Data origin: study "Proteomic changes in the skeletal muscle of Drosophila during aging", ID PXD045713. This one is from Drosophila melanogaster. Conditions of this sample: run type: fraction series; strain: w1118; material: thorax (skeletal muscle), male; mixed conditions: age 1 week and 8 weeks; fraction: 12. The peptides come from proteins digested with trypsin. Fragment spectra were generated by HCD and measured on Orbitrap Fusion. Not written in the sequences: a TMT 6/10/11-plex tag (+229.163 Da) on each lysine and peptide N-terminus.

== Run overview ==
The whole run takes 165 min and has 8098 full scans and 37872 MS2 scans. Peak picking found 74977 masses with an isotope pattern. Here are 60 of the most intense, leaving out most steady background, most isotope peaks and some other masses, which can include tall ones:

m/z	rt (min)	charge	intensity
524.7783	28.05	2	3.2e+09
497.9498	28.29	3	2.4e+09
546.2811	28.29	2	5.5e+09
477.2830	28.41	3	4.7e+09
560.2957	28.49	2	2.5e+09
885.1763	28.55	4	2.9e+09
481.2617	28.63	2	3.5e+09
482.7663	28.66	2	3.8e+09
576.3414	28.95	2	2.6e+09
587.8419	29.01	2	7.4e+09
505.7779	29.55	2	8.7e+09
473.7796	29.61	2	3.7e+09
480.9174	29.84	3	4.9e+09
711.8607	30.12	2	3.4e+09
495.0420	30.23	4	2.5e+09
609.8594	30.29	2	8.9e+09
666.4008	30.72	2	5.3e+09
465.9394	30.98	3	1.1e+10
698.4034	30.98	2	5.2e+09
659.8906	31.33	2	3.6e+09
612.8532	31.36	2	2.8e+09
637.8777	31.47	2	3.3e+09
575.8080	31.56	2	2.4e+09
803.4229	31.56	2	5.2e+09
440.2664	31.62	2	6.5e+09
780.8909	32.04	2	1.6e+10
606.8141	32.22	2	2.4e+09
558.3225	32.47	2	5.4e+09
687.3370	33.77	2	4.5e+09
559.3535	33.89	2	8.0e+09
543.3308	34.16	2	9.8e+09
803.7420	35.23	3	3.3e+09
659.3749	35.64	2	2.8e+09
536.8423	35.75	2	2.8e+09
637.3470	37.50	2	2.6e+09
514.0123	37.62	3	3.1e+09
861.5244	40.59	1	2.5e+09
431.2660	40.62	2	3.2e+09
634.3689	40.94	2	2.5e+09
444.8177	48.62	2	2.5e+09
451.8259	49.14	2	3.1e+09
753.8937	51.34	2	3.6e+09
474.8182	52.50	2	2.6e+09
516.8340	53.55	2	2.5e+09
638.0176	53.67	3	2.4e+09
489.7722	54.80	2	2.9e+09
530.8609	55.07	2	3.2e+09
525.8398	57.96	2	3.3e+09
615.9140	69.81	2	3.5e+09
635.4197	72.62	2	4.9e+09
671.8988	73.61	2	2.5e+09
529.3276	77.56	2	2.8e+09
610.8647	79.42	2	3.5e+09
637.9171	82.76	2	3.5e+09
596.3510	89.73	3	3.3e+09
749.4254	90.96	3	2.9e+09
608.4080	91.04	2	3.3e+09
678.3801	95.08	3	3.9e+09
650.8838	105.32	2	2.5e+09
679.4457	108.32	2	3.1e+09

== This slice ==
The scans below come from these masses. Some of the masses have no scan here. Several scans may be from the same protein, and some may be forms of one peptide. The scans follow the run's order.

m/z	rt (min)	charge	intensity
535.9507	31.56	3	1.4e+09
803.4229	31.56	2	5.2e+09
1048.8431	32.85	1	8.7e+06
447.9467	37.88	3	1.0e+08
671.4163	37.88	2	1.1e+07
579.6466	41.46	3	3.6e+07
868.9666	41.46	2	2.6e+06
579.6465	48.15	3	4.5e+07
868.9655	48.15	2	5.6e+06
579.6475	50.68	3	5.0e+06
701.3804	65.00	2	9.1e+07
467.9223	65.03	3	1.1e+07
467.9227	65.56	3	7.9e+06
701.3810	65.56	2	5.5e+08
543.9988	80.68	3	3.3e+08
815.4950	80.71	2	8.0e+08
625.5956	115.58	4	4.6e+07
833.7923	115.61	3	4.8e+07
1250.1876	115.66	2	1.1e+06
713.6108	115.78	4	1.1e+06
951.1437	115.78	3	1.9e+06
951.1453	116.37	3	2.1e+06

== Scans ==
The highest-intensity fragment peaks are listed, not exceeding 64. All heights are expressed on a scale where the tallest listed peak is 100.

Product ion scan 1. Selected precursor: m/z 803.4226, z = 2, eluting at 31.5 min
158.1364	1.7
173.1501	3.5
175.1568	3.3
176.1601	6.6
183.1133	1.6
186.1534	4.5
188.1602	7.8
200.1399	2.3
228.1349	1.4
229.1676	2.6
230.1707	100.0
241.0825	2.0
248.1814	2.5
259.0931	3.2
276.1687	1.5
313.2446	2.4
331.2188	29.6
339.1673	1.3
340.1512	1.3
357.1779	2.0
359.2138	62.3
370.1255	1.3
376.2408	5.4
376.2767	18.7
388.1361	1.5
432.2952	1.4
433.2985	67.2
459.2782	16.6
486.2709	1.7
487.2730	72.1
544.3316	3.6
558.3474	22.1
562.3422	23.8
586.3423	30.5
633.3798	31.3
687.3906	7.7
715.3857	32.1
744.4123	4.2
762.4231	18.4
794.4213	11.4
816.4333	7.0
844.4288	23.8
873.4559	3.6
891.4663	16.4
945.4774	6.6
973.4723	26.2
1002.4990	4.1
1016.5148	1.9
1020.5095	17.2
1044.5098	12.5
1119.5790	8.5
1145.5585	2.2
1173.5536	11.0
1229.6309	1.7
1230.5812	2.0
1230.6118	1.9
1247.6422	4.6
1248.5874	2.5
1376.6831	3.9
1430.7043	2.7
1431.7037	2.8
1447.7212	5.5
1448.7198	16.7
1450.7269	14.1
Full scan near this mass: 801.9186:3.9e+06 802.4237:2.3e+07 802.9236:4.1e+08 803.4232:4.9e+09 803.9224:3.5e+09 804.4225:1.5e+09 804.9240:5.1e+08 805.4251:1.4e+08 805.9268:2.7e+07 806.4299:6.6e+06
Proposed peptides:
1. EQVEEEAEGK | 99%
Protein: Myosin heavy chain, muscle (Mhc, P05661)
Annotation: 376.2767 (y1) | 433.2985 (y2) | 562.3422 (y3) | 633.3798 (y4) | 762.4231 (y5) | 891.4663 (y6) | 1020.5095 (y7) | 1119.5790 (y8) | 1247.6422 (y9) | 359.2138 (b1) | 487.2730 (b2) | 586.3423 (b3) | 715.3857 (b4) | 844.4288 (b5) | 973.4723 (b6) | 1044.5098 (b7) | 1173.5536 (b8) | 1230.5812 (b9) | 544.3316 (y3-H2O) | 744.4123 (y5-H2O) | 873.4559 (y6-H2O) | 1002.4990 (y7-H2O) | 1229.6309 (y9-H2O) | 1230.6118 (y9-NH3) | 331.2188 (a1) | 459.2782 (a2) | 558.3474 (a3) | 687.3906 (a4) | 816.4333 (a5) | 945.4774 (a6) | 1016.5148 (a7) | 1145.5585 (a8) | 794.4213 (precursor-H2O^2) | 200.1399 (int(QV-CO)) | 228.1349 (int(QV)) | 241.0825 (int(EE-H2O)) | 259.0931 (int(EE)) | 339.1673 (int(QVE-H2O)) | 357.1779 (int(QVE)) | 370.1255 (int(EEE-H2O)) | 388.1361 (int(EEE)) | 230.1707 (intact tag)

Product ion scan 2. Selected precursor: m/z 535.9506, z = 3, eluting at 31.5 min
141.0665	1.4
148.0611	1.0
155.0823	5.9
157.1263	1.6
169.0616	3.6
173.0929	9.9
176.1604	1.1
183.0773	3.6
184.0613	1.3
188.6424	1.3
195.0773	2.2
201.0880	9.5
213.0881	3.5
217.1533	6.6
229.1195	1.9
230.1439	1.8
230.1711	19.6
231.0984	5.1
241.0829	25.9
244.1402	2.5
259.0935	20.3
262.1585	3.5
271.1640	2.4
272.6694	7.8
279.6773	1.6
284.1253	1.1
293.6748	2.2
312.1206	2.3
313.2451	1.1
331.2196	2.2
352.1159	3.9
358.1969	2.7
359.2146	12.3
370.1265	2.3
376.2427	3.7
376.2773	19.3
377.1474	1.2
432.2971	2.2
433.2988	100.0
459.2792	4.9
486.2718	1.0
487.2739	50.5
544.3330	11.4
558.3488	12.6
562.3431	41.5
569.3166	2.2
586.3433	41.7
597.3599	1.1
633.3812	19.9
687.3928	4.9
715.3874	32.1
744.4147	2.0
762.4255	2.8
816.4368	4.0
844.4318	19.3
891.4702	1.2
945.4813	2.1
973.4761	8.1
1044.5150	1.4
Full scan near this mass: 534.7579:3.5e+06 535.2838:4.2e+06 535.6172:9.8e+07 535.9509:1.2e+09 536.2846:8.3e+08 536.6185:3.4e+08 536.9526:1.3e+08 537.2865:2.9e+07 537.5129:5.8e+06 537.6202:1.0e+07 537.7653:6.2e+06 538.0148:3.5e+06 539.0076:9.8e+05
The same neutral mass as scan 1, at another charge and at about the same time. Recurring here: scan 1's b6, b7, y1, y2, y3, y4, y5 and y6.
Proposed peptides:
1. EQVEEEAEGK | 99%
Protein: Myosin heavy chain, muscle (Mhc, P05661)
Annotation: 376.2773 (y1) | 188.6424 (y1^2) | 433.2988 (y2) | 217.1533 (y2^2) | 562.3431 (y3) | 633.3812 (y4) | 762.4255 (y5) | 891.4702 (y6) | 359.2146 (b1) | 487.2739 (b2) | 586.3433 (b3) | 715.3874 (b4) | 844.4318 (b5) | 973.4761 (b6) | 1044.5150 (b7) | 544.3330 (y3-H2O) | 272.6694 (y3-H2O^2) | 744.4147 (y5-H2O) | 569.3166 (b3-NH3) | 331.2196 (a1) | 459.2792 (a2) | 558.3488 (a3) | 687.3928 (a4) | 816.4368 (a5) | 945.4813 (a6) | 173.0929 (int(EA-CO)) | 183.0773 (int(EA-H2O)) | 201.0880 (int(EA)) | 229.1195 (int(VE)) | 231.0984 (int(EE-CO)) | 241.0829 (int(EE-H2O)) | 259.0935 (int(EE)) | 230.1711 (intact tag)

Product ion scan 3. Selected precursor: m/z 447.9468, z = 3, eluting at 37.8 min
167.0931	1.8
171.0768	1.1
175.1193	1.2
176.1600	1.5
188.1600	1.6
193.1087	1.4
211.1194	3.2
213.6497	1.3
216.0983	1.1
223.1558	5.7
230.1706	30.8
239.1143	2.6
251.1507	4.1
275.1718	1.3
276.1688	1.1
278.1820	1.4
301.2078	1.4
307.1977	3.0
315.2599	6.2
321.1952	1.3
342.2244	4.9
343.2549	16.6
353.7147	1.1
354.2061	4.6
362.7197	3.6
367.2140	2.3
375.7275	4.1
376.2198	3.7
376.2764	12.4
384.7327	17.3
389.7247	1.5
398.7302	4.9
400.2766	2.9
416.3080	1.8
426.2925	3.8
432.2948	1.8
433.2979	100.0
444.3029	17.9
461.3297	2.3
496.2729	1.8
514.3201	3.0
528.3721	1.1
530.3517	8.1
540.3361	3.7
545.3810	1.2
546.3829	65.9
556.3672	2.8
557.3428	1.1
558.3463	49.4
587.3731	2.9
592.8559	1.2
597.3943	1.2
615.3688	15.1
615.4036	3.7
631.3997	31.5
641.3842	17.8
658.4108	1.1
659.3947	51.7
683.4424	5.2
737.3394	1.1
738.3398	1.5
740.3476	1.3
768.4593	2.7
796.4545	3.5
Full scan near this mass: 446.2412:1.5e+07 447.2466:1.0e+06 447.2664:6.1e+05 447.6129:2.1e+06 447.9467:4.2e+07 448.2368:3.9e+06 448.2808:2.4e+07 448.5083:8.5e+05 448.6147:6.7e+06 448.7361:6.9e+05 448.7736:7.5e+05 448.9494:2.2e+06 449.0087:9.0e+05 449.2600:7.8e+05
Proposed peptides:
1. LTNTHLGK | 99%
Protein: Myosin heavy chain, muscle (Mhc, P05661)
Annotation: 376.2764 (y1) | 433.2979 (y2) | 546.3829 (y3) | 683.4424 (y4) | 342.2244 (y4^2) | 343.2549 (b1) | 444.3029 (b2) | 558.3463 (b3) | 659.3947 (b4) | 796.4545 (b5) | 398.7302 (b5^2) | 528.3721 (y3-H2O) | 426.2925 (b2-H2O) | 540.3361 (b3-H2O) | 641.3842 (b4-H2O) | 389.7247 (b5-H2O^2) | 315.2599 (a1) | 416.3080 (a2) | 530.3517 (a3) | 631.3997 (a4) | 768.4593 (a5) | 211.1194 (int(TH-CO)) | 216.0983 (int(TN)) | 223.1558 (int(HL-CO)) | 239.1143 (int(TH)) | 251.1507 (int(HL)) | 230.1706 (intact tag)

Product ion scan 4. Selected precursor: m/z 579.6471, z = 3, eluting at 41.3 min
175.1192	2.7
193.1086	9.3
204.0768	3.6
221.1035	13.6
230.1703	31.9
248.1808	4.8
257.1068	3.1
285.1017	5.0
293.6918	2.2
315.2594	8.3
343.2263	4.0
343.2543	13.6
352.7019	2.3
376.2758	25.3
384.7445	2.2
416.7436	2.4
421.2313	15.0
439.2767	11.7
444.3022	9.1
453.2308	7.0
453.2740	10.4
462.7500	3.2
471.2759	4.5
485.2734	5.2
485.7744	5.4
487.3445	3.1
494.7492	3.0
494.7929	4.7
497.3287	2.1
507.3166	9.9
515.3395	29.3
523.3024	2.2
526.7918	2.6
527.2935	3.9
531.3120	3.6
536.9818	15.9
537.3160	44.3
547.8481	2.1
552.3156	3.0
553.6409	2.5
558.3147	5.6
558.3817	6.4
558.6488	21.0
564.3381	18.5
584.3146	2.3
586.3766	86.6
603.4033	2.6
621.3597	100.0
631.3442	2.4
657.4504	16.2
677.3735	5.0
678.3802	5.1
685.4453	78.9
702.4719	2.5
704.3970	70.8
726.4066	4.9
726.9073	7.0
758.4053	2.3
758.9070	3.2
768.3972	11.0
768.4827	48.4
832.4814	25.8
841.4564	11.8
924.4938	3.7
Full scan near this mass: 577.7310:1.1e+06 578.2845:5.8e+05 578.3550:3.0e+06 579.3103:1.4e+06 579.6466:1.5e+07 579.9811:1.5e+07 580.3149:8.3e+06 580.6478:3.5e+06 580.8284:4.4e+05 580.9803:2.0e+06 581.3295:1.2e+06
Proposed peptides:
1. ITAAVM(+15.99)HM(+15.99)GGMK | 99%
Protein: Myosin heavy chain, muscle (Mhc, P05661)
Annotation: 376.2758 (y1) | 507.3166 (y2) | 564.3381 (y3) | 621.3597 (y4) | 768.3972 (y5) | 453.2308 (y6^2) | 343.2543 (b1) | 444.3022 (b2) | 515.3395 (b3) | 586.3766 (b4) | 685.4453 (b5) | 832.4814 (b6) | 485.2734 (b7^2) | 704.3970 (y5-CH4SO) | 841.4564 (y6-CH4SO) | 421.2313 (y6-CH4SO^2) | 497.3287 (b3-H2O) | 768.4827 (b6-CH4SO) | 315.2594 (a1) | 487.3445 (a3) | 558.3817 (a4) | 657.4504 (a5) | 558.3147 (precursor-CH4SO^3) | 257.1068 (int(M(+15.99)H-CO)) | 285.1017 (int(M(+15.99)H)) | 230.1703 (intact tag) | 485.7744 (b7^2 isotope)

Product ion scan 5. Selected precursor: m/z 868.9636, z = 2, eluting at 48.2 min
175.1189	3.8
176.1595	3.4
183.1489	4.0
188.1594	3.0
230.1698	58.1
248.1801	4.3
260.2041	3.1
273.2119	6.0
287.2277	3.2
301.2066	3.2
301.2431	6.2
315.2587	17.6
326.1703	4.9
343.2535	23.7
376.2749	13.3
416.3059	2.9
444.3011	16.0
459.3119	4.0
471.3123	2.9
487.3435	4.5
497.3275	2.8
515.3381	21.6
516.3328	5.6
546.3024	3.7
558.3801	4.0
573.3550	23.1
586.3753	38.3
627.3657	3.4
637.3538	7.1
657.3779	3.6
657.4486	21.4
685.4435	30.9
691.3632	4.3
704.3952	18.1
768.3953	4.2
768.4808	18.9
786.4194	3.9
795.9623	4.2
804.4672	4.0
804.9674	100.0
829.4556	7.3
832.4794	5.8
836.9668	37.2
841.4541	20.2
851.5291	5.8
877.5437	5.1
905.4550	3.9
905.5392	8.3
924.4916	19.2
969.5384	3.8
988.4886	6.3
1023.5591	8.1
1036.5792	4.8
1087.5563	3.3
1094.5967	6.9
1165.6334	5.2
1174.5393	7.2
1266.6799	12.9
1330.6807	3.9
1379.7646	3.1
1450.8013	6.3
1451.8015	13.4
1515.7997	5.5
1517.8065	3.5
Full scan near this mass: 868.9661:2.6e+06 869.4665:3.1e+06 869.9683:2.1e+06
Same neutral mass as scan 4, in a different charge state, but 7 min later. A modification may sit on another residue here, which would move the fragments between the two sites. The peaks in common include that scan's b1, b2, b3, b4, b5, b6, y1 and y5.
Proposed peptides:
1. ITAAVM(+15.99)HMGGM(+15.99)K | 95%
Protein: Myosin heavy chain, muscle (Mhc, P05661)
Annotation: 376.2749 (y1) | 637.3538 (y4) | 768.3953 (y5) | 905.4550 (y6) | 343.2535 (b1) | 444.3011 (b2) | 515.3381 (b3) | 586.3753 (b4) | 685.4435 (b5) | 832.4794 (b6) | 969.5384 (b7) | 459.3119 (y2-CH4SO) | 516.3328 (y3-CH4SO) | 573.3550 (y4-CH4SO) | 704.3952 (y5-CH4SO) | 841.4541 (y6-CH4SO) | 988.4886 (y7-CH4SO) | 1087.5563 (y8-CH4SO) | 1330.6807 (y11-CH4SO) | 497.3275 (b3-H2O) | 768.4808 (b6-CH4SO) | 905.5392 (b7-CH4SO) | 1036.5792 (b8-CH4SO) | 315.2587 (a1) | 416.3059 (a2) | 487.3435 (a3) | 558.3801 (a4) | 657.4486 (a5) | 836.9668 (precursor-CH4SO^2) | 230.1698 (intact tag)

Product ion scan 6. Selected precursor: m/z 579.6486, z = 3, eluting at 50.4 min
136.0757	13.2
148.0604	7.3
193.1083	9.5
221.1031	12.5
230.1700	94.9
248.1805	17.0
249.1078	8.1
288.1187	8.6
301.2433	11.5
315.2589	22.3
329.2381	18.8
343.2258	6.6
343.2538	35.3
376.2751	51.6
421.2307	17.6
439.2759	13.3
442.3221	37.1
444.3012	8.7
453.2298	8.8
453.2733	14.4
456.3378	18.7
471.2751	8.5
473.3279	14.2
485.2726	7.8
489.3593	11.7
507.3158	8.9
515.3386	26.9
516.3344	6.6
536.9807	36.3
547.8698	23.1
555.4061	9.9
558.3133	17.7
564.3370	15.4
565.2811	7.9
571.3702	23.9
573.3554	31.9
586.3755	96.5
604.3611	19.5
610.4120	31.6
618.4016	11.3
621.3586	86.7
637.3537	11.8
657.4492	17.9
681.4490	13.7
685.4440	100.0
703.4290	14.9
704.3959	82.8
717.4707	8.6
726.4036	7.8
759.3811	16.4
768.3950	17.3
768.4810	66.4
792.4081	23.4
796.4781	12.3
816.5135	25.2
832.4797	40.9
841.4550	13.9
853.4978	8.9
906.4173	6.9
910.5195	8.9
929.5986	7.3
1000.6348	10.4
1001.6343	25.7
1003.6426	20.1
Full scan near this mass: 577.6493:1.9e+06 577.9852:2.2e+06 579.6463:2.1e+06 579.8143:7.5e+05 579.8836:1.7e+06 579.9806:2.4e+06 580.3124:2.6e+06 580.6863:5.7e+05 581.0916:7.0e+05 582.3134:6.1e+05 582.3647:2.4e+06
Same precursor as scan 4, but 9 min later. Shared peaks include scan 4's b6, b7^2, y1, y2, y3, y4, y5 and y6^2.
Proposed peptides:
1. ITAAVM(+15.99)HM(+15.99)GGMK | 99%
Protein: Myosin heavy chain, muscle (Mhc, P05661)
Annotation: 376.2751 (y1) | 507.3158 (y2) | 564.3370 (y3) | 621.3586 (y4) | 768.3950 (y5) | 453.2298 (y6^2) | 343.2538 (b1) | 444.3012 (b2) | 515.3386 (b3) | 586.3755 (b4) | 685.4440 (b5) | 832.4797 (b6) | 485.2726 (b7^2) | 704.3959 (y5-CH4SO) | 841.4550 (y6-CH4SO) | 421.2307 (y6-CH4SO^2) | 768.4810 (b6-CH4SO) | 315.2589 (a1) | 657.4492 (a5) | 558.3133 (precursor-CH4SO^3) | 230.1700 (intact tag)

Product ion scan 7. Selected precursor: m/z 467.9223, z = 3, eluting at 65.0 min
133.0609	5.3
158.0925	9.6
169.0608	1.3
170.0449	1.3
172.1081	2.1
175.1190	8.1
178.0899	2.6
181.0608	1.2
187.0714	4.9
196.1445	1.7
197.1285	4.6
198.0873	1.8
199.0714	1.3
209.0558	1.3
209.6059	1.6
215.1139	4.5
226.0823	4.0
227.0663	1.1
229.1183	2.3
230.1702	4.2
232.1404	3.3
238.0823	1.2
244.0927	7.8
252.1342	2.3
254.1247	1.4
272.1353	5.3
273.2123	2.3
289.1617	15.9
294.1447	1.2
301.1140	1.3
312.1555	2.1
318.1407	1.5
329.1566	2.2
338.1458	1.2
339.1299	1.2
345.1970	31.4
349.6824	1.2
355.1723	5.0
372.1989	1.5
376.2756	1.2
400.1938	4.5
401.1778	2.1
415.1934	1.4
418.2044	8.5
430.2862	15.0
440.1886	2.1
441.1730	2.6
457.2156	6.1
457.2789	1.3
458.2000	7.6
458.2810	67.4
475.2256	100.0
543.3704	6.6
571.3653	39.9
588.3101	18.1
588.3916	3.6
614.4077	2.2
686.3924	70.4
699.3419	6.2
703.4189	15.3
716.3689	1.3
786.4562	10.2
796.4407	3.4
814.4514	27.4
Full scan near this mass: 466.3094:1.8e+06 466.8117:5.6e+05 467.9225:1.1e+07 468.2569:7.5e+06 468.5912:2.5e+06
Proposed peptides:
1. DLLDQIGEGGR | 99%
Protein: Myosin heavy chain, muscle (Mhc, P05661)
Annotation: 175.1190 (y1) | 232.1404 (y2) | 289.1617 (y3) | 418.2044 (y4) | 209.6059 (y4^2) | 475.2256 (y5) | 588.3101 (y6) | 716.3689 (y7) | 345.1970 (b1) | 458.2810 (b2) | 571.3653 (b3) | 686.3924 (b4) | 814.4514 (b5) | 158.0925 (y1-NH3) | 215.1139 (y2-NH3) | 272.1353 (y3-NH3) | 400.1938 (y4-H2O) | 401.1778 (y4-NH3) | 457.2156 (y5-H2O) | 458.2000 (y5-NH3) | 699.3419 (y7-NH3) | 349.6824 (y7-H2O^2) | 796.4407 (b5-H2O) | 430.2862 (a2) | 543.3704 (a3) | 786.4562 (a5) | 169.0608 (int(GE-H2O)) | 187.0714 (int(GE)) | 229.1183 (int(LD)) | 244.0927 (int(DQ)) | 301.1140 (int(GEGG)) | 230.1702 (intact tag)

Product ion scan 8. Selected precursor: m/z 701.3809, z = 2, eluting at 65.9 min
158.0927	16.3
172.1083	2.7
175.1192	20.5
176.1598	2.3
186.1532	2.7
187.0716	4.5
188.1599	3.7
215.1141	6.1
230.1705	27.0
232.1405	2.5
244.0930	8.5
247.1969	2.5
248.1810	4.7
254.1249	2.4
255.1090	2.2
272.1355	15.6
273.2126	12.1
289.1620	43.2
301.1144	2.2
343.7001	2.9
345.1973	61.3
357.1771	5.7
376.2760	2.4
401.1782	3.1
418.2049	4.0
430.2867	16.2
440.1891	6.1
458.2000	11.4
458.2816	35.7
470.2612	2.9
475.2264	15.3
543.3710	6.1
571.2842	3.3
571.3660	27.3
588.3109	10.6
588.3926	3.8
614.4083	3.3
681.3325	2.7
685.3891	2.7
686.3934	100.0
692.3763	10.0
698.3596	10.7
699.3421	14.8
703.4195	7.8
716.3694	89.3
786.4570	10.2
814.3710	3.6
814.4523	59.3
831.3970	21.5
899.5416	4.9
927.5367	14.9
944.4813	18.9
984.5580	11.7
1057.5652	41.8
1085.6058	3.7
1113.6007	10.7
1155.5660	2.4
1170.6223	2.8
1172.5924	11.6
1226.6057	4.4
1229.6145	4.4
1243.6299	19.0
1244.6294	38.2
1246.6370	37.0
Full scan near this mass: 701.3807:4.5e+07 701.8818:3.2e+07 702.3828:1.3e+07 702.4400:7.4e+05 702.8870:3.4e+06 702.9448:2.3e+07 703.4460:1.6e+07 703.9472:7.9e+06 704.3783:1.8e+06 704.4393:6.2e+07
Same neutral mass as scan 7, in a different charge state. Shared peaks include that scan's b5, y1, y2, y3, y4, y5, y6 and y7.
Proposed peptides:
1. DLLDQIGEGGR | 99%
Protein: Myosin heavy chain, muscle (Mhc, P05661)
Annotation: 175.1192 (y1) | 232.1405 (y2) | 289.1620 (y3) | 418.2049 (y4) | 475.2264 (y5) | 588.3109 (y6) | 716.3694 (y7) | 831.3970 (y8) | 944.4813 (y9) | 1057.5652 (y10) | 345.1973 (b1) | 458.2816 (b2) | 571.3660 (b3) | 686.3934 (b4) | 814.4523 (b5) | 927.5367 (b6) | 984.5580 (b7) | 1113.6007 (b8) | 1170.6223 (b9) | 158.0927 (y1-NH3) | 215.1141 (y2-NH3) | 272.1355 (y3-NH3) | 401.1782 (y4-NH3) | 458.2000 (y5-NH3) | 571.2842 (y6-NH3) | 698.3596 (y7-H2O) | 699.3421 (y7-NH3) | 814.3710 (y8-NH3) | 430.2867 (a2) | 543.3710 (a3) | 786.4570 (a5) | 899.5416 (a6) | 1085.6058 (a8) | 692.3763 (precursor-H2O^2) | 187.0716 (int(GE)) | 244.0930 (int(DQ)) | 301.1144 (int(GEGG)) | 357.1771 (int(LDQ)) | 470.2612 (int(LLDQ)) | 230.1705 (intact tag)

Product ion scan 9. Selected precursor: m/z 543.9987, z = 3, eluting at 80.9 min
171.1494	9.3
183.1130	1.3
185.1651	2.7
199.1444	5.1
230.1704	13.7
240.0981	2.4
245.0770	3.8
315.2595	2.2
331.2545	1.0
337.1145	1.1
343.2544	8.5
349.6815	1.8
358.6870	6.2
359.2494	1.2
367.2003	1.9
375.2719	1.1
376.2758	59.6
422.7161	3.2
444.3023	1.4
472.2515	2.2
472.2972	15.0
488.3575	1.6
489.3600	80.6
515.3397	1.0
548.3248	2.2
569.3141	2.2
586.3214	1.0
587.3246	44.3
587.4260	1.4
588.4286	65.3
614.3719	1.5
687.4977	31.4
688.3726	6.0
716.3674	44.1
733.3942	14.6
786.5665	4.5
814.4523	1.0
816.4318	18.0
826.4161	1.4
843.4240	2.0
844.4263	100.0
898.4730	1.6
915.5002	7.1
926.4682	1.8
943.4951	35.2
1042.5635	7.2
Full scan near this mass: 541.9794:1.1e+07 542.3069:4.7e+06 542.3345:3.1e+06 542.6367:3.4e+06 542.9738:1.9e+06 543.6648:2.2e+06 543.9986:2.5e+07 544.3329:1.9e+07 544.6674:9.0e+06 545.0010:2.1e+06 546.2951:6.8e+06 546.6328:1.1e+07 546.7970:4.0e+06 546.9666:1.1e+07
Proposed peptides:
1. LEDEQVVVLK | 99%
Protein: Myosin heavy chain, muscle (Mhc, P05661)
Annotation: 376.2758 (y1) | 489.3600 (y2) | 588.4286 (y3) | 687.4977 (y4) | 786.5665 (y5) | 343.2544 (b1) | 472.2972 (b2) | 587.3246 (b3) | 716.3674 (b4) | 844.4263 (b5) | 943.4951 (b6) | 1042.5635 (b7) | 359.2494 (y1-NH3) | 569.3141 (b3-H2O) | 826.4161 (b5-H2O) | 926.4682 (b6-NH3) | 315.2595 (a1) | 444.3023 (a2) | 688.3726 (a4) | 816.4318 (a5) | 915.5002 (a6) | 171.1494 (int(VV-CO)) | 199.1444 (int(VV)) | 245.0770 (int(ED)) | 230.1704 (intact tag)

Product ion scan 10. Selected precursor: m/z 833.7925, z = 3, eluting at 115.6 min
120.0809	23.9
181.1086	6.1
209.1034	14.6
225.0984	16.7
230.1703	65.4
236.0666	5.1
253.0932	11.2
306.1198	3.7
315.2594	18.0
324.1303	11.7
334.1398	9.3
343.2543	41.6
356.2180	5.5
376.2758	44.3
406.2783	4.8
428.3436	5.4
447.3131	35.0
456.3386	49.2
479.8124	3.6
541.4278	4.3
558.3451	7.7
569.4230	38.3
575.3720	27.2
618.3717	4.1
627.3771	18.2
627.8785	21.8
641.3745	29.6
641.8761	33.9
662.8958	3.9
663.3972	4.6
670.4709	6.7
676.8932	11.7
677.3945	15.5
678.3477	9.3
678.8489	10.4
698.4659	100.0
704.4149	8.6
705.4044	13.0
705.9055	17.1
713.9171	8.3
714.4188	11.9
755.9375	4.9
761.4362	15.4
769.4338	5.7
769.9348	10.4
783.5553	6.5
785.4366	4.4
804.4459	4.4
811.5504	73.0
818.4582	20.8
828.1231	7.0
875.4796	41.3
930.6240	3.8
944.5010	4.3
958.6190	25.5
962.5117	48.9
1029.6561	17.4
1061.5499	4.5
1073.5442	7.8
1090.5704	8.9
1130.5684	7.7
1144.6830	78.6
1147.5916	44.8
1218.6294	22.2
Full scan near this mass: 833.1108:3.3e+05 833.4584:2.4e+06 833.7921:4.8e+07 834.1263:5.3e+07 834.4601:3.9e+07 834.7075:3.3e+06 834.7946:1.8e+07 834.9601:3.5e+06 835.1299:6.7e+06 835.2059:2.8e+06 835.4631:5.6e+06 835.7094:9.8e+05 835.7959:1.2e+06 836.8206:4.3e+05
Proposed peptides:
1. LLIEIFADHAGQSGGGEQAK | 99%
Protein: Myosin heavy chain, muscle (Mhc, P05661)
Annotation: 376.2758 (y1) | 447.3131 (y2) | 575.3720 (y3) | 704.4149 (y4) | 761.4362 (y5) | 818.4582 (y6) | 875.4796 (y7) | 962.5117 (y8) | 1090.5704 (y9) | 1147.5916 (y10) | 1218.6294 (y11) | 678.3477 (y12^2) | 343.2543 (b1) | 456.3386 (b2) | 569.4230 (b3) | 698.4659 (b4) | 811.5504 (b5) | 958.6190 (b6) | 1029.6561 (b7) | 1144.6830 (b8) | 641.3745 (b9^2) | 676.8932 (b10^2) | 705.4044 (b11^2) | 769.4338 (b12^2) | 558.3451 (y3-NH3) | 944.5010 (y8-H2O) | 1073.5442 (y9-NH3) | 1130.5684 (y10-NH3) | 315.2594 (a1) | 428.3436 (a2) | 541.4278 (a3) | 670.4709 (a4) | 783.5553 (a5) | 930.6240 (a6) | 828.1231 (precursor-NH3^3) | 181.1086 (int(HA-CO)) | 209.1034 (int(HA)) | 225.0984 (int(DH-CO)) | 253.0932 (int(DH)) | 324.1303 (int(ADH)) | 334.1398 (int(FAD)) | 356.2180 (int(LIE)) | 120.0809 (immonium F) | 230.1703 (intact tag) | 641.8761 (b9^2 isotope) | 677.3945 (b10^2 isotope) | 678.8489 (y12^2 isotope) | 705.9055 (b11^2 isotope) | 769.9348 (b12^2 isotope)

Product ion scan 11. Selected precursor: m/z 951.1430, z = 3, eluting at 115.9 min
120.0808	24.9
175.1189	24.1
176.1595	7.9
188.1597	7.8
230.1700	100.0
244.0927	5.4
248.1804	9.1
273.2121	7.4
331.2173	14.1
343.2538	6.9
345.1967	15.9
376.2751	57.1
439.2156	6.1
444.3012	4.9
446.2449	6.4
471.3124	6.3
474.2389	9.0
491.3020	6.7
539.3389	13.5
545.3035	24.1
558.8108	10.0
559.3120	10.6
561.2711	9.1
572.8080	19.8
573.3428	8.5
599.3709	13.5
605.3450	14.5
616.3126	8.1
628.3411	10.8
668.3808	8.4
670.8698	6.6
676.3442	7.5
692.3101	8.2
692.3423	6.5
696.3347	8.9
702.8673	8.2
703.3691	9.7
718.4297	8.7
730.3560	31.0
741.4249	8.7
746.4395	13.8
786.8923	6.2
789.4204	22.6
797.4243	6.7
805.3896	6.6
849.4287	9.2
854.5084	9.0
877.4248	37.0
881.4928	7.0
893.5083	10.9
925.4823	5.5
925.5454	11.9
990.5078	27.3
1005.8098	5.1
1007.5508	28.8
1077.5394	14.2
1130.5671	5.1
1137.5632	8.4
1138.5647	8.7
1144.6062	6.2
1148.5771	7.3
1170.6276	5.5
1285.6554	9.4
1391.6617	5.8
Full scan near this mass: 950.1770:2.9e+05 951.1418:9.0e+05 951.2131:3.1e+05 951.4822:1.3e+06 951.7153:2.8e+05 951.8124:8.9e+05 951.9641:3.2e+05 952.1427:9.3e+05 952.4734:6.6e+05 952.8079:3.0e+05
Proposed peptides:
1. LQQFFNHIM(+15.99)FVM(+15.99)EQEEYK | 99%
Protein: Myosin heavy chain, muscle (Mhc, P05661)
Annotation: 376.2751 (y1) | 539.3389 (y2) | 668.3808 (y3) | 797.4243 (y4) | 925.4823 (y5) | 343.2538 (b1) | 471.3124 (b2) | 599.3709 (b3) | 746.4395 (b4) | 893.5083 (b5) | 1007.5508 (b6) | 1144.6062 (b7) | 572.8080 (b7^2) | 702.8673 (b9^2) | 1137.5632 (y7-CH4SO) | 120.0808 (immonium F) | 230.1700 (intact tag) | 703.3691 (b9^2 isotope) | 1138.5647 (y7-CH4SO isotope)

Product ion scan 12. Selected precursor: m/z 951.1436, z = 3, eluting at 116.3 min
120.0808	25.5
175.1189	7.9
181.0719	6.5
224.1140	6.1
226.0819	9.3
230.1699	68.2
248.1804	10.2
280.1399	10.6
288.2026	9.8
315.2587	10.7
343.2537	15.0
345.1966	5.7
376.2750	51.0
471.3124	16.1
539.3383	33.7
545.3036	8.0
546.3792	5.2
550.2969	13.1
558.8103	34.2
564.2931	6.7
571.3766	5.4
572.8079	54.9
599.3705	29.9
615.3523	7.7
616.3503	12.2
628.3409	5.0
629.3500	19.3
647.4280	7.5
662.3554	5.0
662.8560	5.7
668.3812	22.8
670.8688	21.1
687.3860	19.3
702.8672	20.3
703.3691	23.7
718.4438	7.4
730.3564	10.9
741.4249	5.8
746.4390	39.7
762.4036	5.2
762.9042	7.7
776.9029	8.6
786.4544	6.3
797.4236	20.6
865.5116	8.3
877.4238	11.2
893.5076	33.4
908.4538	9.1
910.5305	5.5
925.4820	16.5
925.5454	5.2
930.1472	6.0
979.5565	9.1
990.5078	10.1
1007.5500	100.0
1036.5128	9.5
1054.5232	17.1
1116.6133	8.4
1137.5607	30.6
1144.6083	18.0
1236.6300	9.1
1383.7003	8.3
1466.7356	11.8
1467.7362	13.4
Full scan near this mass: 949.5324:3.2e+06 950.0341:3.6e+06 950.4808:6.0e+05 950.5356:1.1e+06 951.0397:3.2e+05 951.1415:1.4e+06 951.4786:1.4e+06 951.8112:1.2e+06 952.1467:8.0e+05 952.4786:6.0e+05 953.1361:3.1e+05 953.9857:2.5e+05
Same precursor as scan 11 and at about the same time. Recurring here: that scan's b7, b7^2, b9^2, y1, y2, y3, y4 and y5.
Proposed peptides:
1. LQQFFNHIM(+15.99)FVM(+15.99)EQEEYK | 99%
Protein: Myosin heavy chain, muscle (Mhc, P05661)
Annotation: 376.2750 (y1) | 539.3383 (y2) | 668.3812 (y3) | 797.4236 (y4) | 925.4820 (y5) | 1054.5232 (y6) | 343.2537 (b1) | 471.3124 (b2) | 599.3705 (b3) | 746.4390 (b4) | 893.5076 (b5) | 1007.5500 (b6) | 1144.6083 (b7) | 572.8079 (b7^2) | 629.3500 (b8^2) | 702.8672 (b9^2) | 908.4538 (y5-NH3) | 1036.5128 (y6-H2O) | 1137.5607 (y7-CH4SO) | 1236.6300 (y8-CH4SO) | 1383.7003 (y9-CH4SO) | 564.2931 (b7-NH3^2) | 315.2587 (a1) | 571.3766 (a3) | 718.4438 (a4) | 865.5116 (a5) | 979.5565 (a6) | 1116.6133 (a7) | 120.0808 (immonium F) | 230.1699 (intact tag) | 703.3691 (b9^2 isotope)

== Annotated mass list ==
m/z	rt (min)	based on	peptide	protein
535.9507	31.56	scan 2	EQVEEEAEGK	Mhc
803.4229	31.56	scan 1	EQVEEEAEGK	Mhc
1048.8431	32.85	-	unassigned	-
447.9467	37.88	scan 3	LTNTHLGK	Mhc
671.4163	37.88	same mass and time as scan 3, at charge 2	LTNTHLGK	Mhc
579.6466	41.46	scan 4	ITAAVM(+15.99)HM(+15.99)GGMK	Mhc
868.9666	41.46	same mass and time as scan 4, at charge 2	ITAAVM(+15.99)HM(+15.99)GGMK	Mhc
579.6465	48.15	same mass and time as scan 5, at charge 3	ITAAVM(+15.99)HMGGM(+15.99)K	Mhc
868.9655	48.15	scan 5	ITAAVM(+15.99)HMGGM(+15.99)K	Mhc
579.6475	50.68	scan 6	ITAAVM(+15.99)HM(+15.99)GGMK	Mhc
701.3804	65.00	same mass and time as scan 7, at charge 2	DLLDQIGEGGR	Mhc
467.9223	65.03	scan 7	DLLDQIGEGGR	Mhc
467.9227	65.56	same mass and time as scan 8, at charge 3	DLLDQIGEGGR	Mhc
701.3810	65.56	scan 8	DLLDQIGEGGR	Mhc
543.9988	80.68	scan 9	LEDEQVVVLK	Mhc
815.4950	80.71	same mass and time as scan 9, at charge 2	LEDEQVVVLK	Mhc
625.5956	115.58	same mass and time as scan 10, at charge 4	LLIEIFADHAGQSGGGEQAK	Mhc
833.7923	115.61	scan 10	LLIEIFADHAGQSGGGEQAK	Mhc
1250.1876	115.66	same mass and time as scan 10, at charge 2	LLIEIFADHAGQSGGGEQAK	Mhc
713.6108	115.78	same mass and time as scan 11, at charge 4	LQQFFNHIM(+15.99)FVM(+15.99)EQEEYK	Mhc
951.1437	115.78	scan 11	LQQFFNHIM(+15.99)FVM(+15.99)EQEEYK	Mhc
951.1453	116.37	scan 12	LQQFFNHIM(+15.99)FVM(+15.99)EQEEYK	Mhc

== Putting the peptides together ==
- Scans 1, 2, 3, 4, 5, 6, 7, 8, 9, 10, 11 and 12: 7 peptides of Myosin heavy chain, muscle (Mhc, P05661). These scans cover residues 351-362, 484-501, 551-558, 616-635, 1093-1102, 1344-1353 and 1510-1520 of its 1962 residues.